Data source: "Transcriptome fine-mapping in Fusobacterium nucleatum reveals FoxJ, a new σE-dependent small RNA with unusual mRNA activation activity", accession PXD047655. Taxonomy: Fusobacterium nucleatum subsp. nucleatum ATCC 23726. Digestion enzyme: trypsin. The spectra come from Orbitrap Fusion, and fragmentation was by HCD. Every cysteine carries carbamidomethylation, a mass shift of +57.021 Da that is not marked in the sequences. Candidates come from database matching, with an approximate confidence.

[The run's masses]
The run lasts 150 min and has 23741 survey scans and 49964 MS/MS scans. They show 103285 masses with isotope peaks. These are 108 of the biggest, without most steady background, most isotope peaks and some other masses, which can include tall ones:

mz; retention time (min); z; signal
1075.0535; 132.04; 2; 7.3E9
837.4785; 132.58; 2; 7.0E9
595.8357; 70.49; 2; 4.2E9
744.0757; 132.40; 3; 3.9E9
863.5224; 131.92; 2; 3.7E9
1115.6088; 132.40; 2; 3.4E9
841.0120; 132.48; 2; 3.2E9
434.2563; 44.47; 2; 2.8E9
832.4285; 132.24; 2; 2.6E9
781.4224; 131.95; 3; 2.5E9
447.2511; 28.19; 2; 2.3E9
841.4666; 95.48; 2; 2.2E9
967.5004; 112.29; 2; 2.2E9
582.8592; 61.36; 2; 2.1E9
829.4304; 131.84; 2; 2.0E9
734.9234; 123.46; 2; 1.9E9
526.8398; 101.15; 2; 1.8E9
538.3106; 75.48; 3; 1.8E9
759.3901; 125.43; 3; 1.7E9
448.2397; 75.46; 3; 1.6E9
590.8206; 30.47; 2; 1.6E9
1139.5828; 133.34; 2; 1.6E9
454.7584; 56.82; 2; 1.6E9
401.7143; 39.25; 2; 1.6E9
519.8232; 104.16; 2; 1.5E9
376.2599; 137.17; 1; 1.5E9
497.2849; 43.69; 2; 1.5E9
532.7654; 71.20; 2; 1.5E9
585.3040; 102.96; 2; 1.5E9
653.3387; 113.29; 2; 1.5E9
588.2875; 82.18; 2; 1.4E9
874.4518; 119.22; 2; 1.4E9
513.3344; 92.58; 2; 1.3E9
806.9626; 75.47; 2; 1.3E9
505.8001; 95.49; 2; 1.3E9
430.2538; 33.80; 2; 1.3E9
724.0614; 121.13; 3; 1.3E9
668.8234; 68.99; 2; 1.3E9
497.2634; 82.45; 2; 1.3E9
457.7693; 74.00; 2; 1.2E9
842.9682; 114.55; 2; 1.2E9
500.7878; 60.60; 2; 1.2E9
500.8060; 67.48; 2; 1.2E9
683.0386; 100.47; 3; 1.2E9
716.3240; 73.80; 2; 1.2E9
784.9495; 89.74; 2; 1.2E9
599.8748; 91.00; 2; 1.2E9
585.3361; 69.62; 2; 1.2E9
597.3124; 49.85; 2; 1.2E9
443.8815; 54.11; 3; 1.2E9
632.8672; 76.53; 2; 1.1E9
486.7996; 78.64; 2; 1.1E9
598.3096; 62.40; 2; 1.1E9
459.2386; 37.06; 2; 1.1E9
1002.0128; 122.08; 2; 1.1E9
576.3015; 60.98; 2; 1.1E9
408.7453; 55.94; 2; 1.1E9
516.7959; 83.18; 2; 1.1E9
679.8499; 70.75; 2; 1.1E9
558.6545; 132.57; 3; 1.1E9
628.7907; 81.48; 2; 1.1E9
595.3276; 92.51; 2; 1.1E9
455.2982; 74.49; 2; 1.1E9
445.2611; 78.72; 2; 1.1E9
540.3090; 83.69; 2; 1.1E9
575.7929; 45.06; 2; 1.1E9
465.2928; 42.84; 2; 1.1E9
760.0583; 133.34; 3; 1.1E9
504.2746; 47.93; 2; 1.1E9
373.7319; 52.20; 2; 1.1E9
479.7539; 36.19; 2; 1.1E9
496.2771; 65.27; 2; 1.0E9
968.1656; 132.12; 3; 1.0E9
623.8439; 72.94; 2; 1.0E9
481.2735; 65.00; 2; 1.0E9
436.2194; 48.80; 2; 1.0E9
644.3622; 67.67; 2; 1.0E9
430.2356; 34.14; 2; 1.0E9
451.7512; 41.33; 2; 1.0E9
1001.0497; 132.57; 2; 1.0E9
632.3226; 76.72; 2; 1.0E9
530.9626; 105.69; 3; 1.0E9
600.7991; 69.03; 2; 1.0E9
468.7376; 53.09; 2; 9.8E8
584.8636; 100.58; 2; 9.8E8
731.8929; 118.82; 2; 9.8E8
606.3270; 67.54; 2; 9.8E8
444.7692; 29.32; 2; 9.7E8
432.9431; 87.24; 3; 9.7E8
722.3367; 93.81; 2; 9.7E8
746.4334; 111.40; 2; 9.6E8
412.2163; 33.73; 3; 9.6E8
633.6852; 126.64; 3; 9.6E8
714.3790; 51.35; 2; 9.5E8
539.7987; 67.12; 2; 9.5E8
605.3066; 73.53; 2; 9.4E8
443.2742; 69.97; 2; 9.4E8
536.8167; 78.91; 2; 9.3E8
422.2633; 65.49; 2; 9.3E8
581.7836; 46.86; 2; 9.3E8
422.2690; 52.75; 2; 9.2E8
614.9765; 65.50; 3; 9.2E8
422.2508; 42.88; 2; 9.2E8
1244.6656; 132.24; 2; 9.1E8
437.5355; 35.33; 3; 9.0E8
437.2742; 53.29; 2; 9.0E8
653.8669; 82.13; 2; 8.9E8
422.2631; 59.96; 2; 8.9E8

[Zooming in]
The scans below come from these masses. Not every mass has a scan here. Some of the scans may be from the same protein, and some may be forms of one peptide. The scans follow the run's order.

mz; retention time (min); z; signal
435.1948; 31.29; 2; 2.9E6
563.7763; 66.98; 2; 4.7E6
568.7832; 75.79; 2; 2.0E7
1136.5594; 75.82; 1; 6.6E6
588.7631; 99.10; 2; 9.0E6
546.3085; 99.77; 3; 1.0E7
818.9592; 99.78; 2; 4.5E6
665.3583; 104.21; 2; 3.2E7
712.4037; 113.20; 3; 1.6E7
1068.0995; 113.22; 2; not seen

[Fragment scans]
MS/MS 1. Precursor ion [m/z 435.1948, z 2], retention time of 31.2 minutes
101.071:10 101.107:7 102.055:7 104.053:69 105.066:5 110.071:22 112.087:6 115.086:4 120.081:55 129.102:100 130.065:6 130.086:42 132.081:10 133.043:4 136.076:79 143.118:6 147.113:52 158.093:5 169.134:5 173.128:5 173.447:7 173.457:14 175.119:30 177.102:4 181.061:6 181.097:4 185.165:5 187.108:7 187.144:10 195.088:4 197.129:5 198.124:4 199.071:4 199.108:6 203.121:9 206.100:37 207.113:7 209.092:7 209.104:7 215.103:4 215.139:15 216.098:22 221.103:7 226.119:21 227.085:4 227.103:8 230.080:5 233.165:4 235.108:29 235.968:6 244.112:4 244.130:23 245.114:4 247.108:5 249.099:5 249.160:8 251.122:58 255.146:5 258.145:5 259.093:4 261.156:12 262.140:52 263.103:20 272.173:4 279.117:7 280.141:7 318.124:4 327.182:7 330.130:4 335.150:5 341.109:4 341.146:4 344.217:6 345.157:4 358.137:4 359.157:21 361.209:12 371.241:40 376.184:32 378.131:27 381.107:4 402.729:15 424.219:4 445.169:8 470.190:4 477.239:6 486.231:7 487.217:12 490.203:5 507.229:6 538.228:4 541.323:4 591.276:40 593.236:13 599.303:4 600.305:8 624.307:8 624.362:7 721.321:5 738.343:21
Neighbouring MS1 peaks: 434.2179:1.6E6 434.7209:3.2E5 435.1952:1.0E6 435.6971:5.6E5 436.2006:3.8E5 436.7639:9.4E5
Explained peaks:
147.11,y1 +K
262.14,y2 +D
376.18,y3 +N
591.28,y5 +SQ
738.34,y6 +F
279.12,b2 +MF
129.10,y1-H2O
130.09,y1-NH3
244.13,y2-H2O
245.11,y2-NH3
359.16,y3-NH3
486.23,y4-H2O
487.22,y4-NH3
244.11,y4-NH3 2+
721.32,y6-NH3
251.12,a2
358.14,QND internal
445.17,SQND internal
101.07,immonium Q
101.11,immonium K
104.05,immonium M
120.08,immonium F
Possible peptides: {"MFSQNDK": 0.98}
Source protein: Heptosyltransferase (HMPREF0397_0069, D5RA34)

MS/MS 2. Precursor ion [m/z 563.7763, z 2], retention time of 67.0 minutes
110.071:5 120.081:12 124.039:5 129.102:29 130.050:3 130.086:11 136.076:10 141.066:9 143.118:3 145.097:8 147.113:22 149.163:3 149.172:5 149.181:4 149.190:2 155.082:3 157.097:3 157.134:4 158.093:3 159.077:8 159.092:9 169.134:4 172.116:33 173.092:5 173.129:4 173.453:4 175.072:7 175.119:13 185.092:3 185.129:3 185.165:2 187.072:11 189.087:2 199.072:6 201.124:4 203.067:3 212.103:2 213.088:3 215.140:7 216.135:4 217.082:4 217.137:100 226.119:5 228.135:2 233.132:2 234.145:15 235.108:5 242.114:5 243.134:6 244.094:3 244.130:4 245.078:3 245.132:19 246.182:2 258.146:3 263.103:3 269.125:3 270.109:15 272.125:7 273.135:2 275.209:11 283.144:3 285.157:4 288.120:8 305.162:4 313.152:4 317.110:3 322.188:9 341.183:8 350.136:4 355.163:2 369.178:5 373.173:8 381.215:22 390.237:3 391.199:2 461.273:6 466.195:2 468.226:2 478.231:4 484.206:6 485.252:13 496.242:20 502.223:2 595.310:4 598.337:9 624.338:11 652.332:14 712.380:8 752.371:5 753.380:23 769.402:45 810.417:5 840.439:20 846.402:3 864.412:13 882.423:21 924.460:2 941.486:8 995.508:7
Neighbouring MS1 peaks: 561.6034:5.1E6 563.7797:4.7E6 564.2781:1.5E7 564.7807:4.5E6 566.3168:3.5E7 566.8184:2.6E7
Explained peaks:
147.11,y1 +K
234.15,y2 +S
381.22,y3 +F
496.24,y4 +D
595.31,y5 +V
652.33,y6 +G
753.38,y7 +T
882.42,y8 +E
995.51,y9 +L
245.13,b2 +ML
129.10,y1-H2O
130.09,y1-NH3
216.14,y2-H2O
478.23,y4-H2O
864.41,y8-H2O
217.14,a2
258.15,TGV internal
270.11,ETG-H2O internal
272.13,GVD internal
288.12,ETG internal
350.14,DFS internal
373.17,TGVD internal
120.08,immonium F
Possible peptides: {"MLETGVDFSK": 0.99}
Source protein: Heptosyltransferase (HMPREF0397_0069, D5RA34)

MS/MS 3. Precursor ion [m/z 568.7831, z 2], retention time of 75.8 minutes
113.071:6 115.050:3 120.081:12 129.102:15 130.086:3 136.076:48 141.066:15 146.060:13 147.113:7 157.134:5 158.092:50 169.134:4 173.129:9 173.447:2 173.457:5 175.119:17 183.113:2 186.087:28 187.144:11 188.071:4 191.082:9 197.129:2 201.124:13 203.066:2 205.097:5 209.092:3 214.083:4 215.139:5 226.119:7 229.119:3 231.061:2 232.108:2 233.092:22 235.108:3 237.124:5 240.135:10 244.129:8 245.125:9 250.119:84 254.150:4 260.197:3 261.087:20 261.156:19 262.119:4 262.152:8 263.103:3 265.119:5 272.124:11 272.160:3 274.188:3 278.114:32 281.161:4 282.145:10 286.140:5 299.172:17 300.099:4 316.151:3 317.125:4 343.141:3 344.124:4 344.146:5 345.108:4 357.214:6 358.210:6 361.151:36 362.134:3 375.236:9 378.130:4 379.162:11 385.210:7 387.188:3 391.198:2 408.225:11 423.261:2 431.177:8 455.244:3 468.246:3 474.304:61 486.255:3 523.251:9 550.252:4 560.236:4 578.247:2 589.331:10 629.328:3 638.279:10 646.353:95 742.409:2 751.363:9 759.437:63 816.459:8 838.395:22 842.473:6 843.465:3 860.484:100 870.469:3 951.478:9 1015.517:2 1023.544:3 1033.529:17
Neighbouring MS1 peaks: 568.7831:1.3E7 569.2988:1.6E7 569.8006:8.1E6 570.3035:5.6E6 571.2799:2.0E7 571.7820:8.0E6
Explained peaks:
147.11,y1 +K
261.16,y2 +N
408.23,y3 +F
523.25,y4 +D
638.28,y5 +D
751.36,y6 +L
838.40,y7 +S
951.48,y8 +L
186.09,b2 +NA
299.17,b3 +L
129.10,y1-H2O
130.09,y1-NH3
244.13,y2-NH3
391.20,y3-NH3
281.16,b3-H2O
282.15,b3-NH3
158.09,a2
120.08,immonium F
Possible peptides: {"NALSLDDFNK": 0.99}
Source protein: Heptosyltransferase (HMPREF0397_0069, D5RA34)
Probably mixed in: NYTIGDVISR, charge 2, m/z 569.30; its peaks: y1 175.12, y2 262.15, b2 278.11, y3 375.24, b3 379.16, y4 474.30, y5 589.33, y6 646.35, y7 759.44, y8 860.48, y9 1023.54

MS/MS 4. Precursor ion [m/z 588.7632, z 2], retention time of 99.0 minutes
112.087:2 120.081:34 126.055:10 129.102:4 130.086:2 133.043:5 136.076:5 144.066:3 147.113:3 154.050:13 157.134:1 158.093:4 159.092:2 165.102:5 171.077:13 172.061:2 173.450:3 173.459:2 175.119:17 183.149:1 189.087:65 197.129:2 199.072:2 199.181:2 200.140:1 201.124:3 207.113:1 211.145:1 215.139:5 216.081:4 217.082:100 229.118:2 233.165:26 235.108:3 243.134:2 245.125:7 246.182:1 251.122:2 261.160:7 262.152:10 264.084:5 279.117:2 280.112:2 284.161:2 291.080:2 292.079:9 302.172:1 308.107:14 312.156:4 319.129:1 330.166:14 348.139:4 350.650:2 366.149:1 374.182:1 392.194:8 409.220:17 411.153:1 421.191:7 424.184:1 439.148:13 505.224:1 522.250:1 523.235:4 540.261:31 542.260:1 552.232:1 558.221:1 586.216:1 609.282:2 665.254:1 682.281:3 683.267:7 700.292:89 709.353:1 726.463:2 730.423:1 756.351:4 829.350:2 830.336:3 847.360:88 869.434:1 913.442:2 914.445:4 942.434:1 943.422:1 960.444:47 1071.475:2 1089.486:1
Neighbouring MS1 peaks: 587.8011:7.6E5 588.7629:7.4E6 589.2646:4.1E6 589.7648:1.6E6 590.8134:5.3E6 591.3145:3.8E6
Explained peaks:
175.12,y1 +R
262.15,y2 +S
409.22,y3 +F
540.26,y4 +M
700.29,y5 +C
350.65,y5 2+
847.36,y6 +F
424.18,y6 2+
960.44,y7 +L
1089.49,y8 +E
217.08,b2 +SE
330.17,b3 +L
158.09,y1-NH3
245.13,y2-NH3
392.19,y3-NH3
522.25,y4-H2O
523.24,y4-NH3
682.28,y5-H2O
683.27,y5-NH3
829.35,y6-H2O
830.34,y6-NH3
942.43,y7-H2O
943.42,y7-NH3
1071.48,y8-H2O
199.07,b2-H2O
312.16,b3-H2O
189.09,a2
302.17,a3
207.11,FS-CO internal
215.14,EL-CO internal
233.17,LF-CO internal
235.11,FS internal
243.13,EL internal
251.12,MF-CO internal
261.16,LF internal
264.08,CM-CO internal
279.12,MF internal
280.11,FC-CO internal
292.08,CM internal
308.11,FC internal
348.14,MFS-H2O internal
366.15,MFS internal
421.19,LFC internal
439.15,FCM internal
552.23,LFCM internal
586.22,FCMF internal
112.09,immonium R-NH3
120.08,immonium F
133.04,immonium C(cam)
Possible peptides: {"SELFCMFSR": 0.99}
Source protein: Heptosyltransferase (HMPREF0397_0069, D5RA34)

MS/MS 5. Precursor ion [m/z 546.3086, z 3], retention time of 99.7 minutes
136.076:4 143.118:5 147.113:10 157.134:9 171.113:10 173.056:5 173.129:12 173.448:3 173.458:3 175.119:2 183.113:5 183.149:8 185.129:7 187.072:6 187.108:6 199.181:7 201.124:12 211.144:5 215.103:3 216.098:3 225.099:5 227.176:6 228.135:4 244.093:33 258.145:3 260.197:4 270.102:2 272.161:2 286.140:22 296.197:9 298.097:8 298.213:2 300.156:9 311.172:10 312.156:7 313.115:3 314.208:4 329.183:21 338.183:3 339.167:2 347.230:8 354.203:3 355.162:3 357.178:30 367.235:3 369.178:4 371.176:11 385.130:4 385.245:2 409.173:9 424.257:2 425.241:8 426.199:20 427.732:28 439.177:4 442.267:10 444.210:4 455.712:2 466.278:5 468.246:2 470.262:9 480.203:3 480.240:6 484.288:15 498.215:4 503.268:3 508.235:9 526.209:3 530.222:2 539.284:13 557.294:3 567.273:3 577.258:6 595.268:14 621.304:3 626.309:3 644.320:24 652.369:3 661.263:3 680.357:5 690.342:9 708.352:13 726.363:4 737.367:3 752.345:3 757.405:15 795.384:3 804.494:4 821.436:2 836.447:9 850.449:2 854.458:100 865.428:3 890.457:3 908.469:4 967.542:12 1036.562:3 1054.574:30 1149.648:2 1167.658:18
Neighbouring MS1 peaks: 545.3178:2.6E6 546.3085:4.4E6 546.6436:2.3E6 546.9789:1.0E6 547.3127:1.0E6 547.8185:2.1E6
Explained peaks:
147.11,y1 +K
260.20,y2 +L
347.23,y3 +S
484.29,y4 +H
644.32,y5 +C
757.41,y6 +L
854.46,y7 +P
427.73,y7 2+
967.54,y8 +L
1054.57,y9 +S
1167.66,y10 +L
171.11,b2 +IG
286.14,b3 +D
357.18,b4 +A
470.26,b5 +I
466.28,y4-H2O
626.31,y5-H2O
836.45,y7-H2O
1036.56,y9-H2O
1149.65,y10-H2O
339.17,b4-H2O
652.37,b7-H2O
680.36,b13-H2O 2+
143.12,a2
258.15,a3
329.18,a4
442.27,a5
157.13,AI-CO internal
173.06,GD internal
173.13,LS-CO internal
183.11,LS-H2O internal
183.15,LP-CO internal
185.13,AI internal
187.07,DA internal
199.18,IL-CO internal
201.12,LS internal
211.14,LP internal
225.10,HS internal
227.18,IL internal
244.09,GDA internal
270.10,CH-CO internal
296.20,ILS-H2O internal
298.10,CH internal
298.21,AIL internal
300.16,DAI internal
314.21,ILS internal
338.18,HSL internal
371.18,PLC internal
385.13,CHS internal
385.25,AILS internal
498.22,LCHS internal
508.24,PLCH internal
595.27,PLCHS internal
708.35,PLCHSL internal
Possible peptides: {"IGDAILSLPLCHSLK": 0.99}
Source protein: Heptosyltransferase (HMPREF0397_0069, D5RA34)

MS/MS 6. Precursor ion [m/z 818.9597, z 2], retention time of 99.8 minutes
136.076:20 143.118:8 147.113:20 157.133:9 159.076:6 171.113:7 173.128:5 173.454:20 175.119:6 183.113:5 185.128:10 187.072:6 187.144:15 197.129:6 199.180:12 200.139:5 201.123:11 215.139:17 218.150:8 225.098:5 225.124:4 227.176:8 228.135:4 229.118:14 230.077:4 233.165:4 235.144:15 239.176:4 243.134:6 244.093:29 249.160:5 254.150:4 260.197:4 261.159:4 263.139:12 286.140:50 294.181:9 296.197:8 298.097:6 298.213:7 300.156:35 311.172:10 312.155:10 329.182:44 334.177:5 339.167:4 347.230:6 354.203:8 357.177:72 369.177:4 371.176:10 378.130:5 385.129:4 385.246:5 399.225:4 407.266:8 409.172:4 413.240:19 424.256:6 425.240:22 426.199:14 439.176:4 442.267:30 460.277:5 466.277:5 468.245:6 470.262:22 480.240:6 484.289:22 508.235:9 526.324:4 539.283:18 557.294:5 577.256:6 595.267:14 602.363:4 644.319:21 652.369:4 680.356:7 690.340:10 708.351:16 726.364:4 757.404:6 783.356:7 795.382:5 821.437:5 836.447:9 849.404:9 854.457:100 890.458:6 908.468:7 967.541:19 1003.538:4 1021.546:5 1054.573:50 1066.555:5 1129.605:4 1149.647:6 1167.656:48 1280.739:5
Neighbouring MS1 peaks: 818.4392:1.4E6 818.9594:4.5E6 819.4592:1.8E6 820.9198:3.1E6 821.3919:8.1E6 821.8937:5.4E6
The same neutral mass as scan 5, in a different charge state and at about the same time. Shared peaks include that scan's y3, y4, y5, y6, y7, y8, y9 and y10.
Explained peaks:
147.11,y1 +K
260.20,y2 +L
347.23,y3 +S
484.29,y4 +H
644.32,y5 +C
757.40,y6 +L
854.46,y7 +P
967.54,y8 +L
1054.57,y9 +S
1167.66,y10 +L
1280.74,y11 +I
171.11,b2 +IG
286.14,b3 +D
357.18,b4 +A
470.26,b5 +I
466.28,y4-H2O
836.45,y7-H2O
1149.65,y10-H2O
339.17,b4-H2O
652.37,b7-H2O
680.36,b13-H2O 2+
143.12,a2
329.18,a4
442.27,a5
157.13,AI-CO internal
159.08,DA-CO internal
173.13,LS-CO internal
183.11,LS-H2O internal
185.13,AI internal
187.07,DA internal
199.18,IL-CO internal
201.12,LS internal
225.10,HS internal
227.18,IL internal
244.09,GDA internal
298.10,CH internal
298.21,AIL internal
300.16,DAI internal
371.18,PLC internal
385.13,CHS internal
385.25,AILS internal
413.24,DAIL internal
508.24,PLCH internal
595.27,PLCHS internal
708.35,PLCHSL internal
Possible peptides: {"IGDAILSLPLCHSLK": 0.99}
Source protein: Heptosyltransferase (HMPREF0397_0069, D5RA34)

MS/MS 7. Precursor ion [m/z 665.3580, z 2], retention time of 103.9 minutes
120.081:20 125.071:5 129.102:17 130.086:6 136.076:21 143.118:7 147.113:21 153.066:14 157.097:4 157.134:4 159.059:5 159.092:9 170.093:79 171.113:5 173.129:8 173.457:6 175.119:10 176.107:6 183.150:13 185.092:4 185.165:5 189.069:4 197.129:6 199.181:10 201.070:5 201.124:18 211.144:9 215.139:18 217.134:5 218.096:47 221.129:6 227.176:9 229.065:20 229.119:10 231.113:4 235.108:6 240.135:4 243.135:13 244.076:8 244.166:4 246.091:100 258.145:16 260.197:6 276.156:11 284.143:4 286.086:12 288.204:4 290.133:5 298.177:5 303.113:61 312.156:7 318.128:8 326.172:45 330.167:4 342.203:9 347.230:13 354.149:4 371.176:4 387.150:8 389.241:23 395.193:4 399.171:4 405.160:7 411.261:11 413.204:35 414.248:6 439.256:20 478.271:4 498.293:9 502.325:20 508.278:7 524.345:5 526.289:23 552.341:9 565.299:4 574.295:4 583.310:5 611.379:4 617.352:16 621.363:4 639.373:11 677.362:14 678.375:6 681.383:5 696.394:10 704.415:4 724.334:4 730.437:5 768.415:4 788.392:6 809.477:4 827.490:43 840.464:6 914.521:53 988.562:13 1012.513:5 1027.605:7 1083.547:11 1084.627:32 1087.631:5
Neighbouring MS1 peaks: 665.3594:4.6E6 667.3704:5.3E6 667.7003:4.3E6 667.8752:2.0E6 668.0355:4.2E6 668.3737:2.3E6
Explained peaks:
147.11,y1 +K
276.16,y2 +E
389.24,y3 +L
502.33,y4 +I
617.35,y5 +D
730.44,y6 +I
827.49,y7 +P
414.25,y7 2+
914.52,y8 +S
1027.61,y9 +I
1084.63,y10 +G
246.09,b2 +NM
303.11,b3 +G
129.10,y1-H2O
130.09,y1-NH3
258.15,y2-H2O
809.48,y7-H2O
229.07,b2-NH3
286.09,b3-NH3
399.17,b4-NH3
218.10,a2
298.18,ISP internal
326.17,PID internal
342.20,IDI internal
411.26,ISPI internal
413.20,SPID internal
439.26,PIDI internal
552.34,PIDIL internal
681.38,PIDILE internal
Possible peptides: {"NMGISPIDILEK": 0.99}
Source protein: Heptosyltransferase (HMPREF0397_0069, D5RA34)

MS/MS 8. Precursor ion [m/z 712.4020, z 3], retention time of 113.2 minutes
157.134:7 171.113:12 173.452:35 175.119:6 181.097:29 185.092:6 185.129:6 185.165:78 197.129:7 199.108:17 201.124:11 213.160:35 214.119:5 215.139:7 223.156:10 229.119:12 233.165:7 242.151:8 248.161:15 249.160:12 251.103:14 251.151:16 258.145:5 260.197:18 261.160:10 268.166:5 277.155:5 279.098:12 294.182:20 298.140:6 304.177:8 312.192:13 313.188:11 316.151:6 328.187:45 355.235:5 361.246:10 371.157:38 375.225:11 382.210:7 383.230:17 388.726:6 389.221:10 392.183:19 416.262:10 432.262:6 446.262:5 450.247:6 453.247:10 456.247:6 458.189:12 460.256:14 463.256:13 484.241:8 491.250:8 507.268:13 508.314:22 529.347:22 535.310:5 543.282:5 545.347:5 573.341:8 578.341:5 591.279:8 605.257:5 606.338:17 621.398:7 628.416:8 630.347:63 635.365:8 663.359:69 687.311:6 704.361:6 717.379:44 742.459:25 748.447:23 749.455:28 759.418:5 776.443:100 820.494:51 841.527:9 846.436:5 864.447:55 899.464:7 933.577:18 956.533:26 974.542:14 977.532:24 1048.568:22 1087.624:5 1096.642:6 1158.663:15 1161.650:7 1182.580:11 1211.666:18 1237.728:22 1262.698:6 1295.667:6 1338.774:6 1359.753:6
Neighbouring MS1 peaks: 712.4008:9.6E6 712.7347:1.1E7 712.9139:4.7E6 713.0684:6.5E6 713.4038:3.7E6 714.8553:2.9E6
Explained peaks:
260.20,y2 +LK
375.23,y3 +D
446.26,y4 +A
630.35,y6 +PS
717.38,y7 +S
864.45,y8 +F
977.53,y9 +I
1048.57,y10 +A
1161.65,y11 +L
1262.70,y12 +T
1359.75,y13 +P
251.15,b2 +HL
450.25,b4 +AQ
507.27,b5 +G
606.34,b6 +V
663.36,b7 +G
776.44,b8 +I
388.73,b8 2+
974.54,b10 +PT
1087.62,b11 +L
1158.66,b12 +A
258.15,y5-H2O 2+
846.44,y8-H2O
304.18,b3-H2O
759.42,b8-NH3
956.53,b10-H2O
535.31,b11-H2O 2+
223.16,a2
578.34,a6
635.37,a7
748.45,a8
214.12,GVG internal
268.17,GIP internal
294.18,IPT-H2O internal
312.19,IPT internal
313.19,LAQ internal
371.16,PSAD internal
383.23,PTLA internal
484.24,PSADL internal
Possible peptides: {"HLAQGVGIPTLAIFSPSADLK": 0.99}
Source protein: Heptosyltransferase (HMPREF0397_0069, D5RA34)

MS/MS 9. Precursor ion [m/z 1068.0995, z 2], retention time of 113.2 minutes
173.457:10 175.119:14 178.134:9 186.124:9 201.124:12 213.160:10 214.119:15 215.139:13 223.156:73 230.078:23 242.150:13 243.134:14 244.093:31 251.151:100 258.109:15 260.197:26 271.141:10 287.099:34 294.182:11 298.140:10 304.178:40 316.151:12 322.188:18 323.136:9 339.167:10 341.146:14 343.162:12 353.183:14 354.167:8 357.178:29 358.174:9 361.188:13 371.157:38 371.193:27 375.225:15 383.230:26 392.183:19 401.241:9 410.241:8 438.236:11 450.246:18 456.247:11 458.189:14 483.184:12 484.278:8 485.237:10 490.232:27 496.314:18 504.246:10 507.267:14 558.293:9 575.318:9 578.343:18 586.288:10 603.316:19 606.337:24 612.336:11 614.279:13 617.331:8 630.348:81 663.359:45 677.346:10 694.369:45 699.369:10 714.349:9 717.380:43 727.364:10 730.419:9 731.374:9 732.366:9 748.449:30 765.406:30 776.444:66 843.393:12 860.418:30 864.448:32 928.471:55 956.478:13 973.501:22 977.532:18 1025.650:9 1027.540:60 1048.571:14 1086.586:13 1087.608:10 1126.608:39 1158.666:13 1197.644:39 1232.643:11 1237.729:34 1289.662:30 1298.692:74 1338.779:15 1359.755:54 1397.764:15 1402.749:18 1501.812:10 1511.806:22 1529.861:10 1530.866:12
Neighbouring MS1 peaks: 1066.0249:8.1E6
Same neutral mass as scan 8, at another charge and at about the same time. The peaks in common include that scan's y2, y3, y6, y7, y8, y9, y10 and y13.
Explained peaks:
260.20,y2 +LK
375.23,y3 +D
630.35,y6 +PSA
717.38,y7 +S
864.45,y8 +F
977.53,y9 +I
1048.57,y10 +A
1359.76,y13 +PTL
1529.86,y15 +GI
251.15,b2 +HL
322.19,b3 +A
450.25,b4 +Q
507.27,b5 +G
606.34,b6 +V
663.36,b7 +G
776.44,b8 +I
1158.67,b12
612.34,y6-H2O
699.37,y7-H2O
304.18,b3-H2O
223.16,a2
578.34,a6
748.45,a8
214.12,GVG internal
343.16,SPSA internal
371.16,PSAD internal
383.23,PTLA internal
496.31,PTLAI internal
1530.87,y15 iso1
Possible peptides: {"HLAQGVGIPTLAIFSPSADLK": 0.99}
Source protein: Heptosyltransferase (HMPREF0397_0069, D5RA34)
Probably mixed in: IYDMIVIGGGPAGLSAGIYGGR, charge 2, m/z 1069.06; its peaks: y1 175.12, b3 392.18, y14 1232.64, y15 1289.66, y16 1402.75, y17 1501.81

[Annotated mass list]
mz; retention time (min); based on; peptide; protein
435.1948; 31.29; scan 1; MFSQNDK; Heptosyltransferase (D5RA34)
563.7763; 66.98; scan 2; MLETGVDFSK; Heptosyltransferase (D5RA34)
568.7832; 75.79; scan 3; NALSLDDFNK; Heptosyltransferase (D5RA34)
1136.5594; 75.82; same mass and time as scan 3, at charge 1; NALSLDDFNK; Heptosyltransferase (D5RA34)
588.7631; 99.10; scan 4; SELFCMFSR; Heptosyltransferase (D5RA34)
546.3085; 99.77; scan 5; IGDAILSLPLCHSLK; Heptosyltransferase (D5RA34)
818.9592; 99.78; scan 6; IGDAILSLPLCHSLK; Heptosyltransferase (D5RA34)
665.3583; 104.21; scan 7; NMGISPIDILEK; Heptosyltransferase (D5RA34)
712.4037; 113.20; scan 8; HLAQGVGIPTLAIFSPSADLK; Heptosyltransferase (D5RA34)
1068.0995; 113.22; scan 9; HLAQGVGIPTLAIFSPSADLK; Heptosyltransferase (D5RA34)

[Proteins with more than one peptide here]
- Scans 1, 2, 3, 4, 5, 6, 7, 8 and 9: 7 peptides of Heptosyltransferase (HMPREF0397_0069, D5RA34). These scans cover residues 1-7, 18-32, 99-107, 177-186, 278-298 and 308-329 of its 358 residues.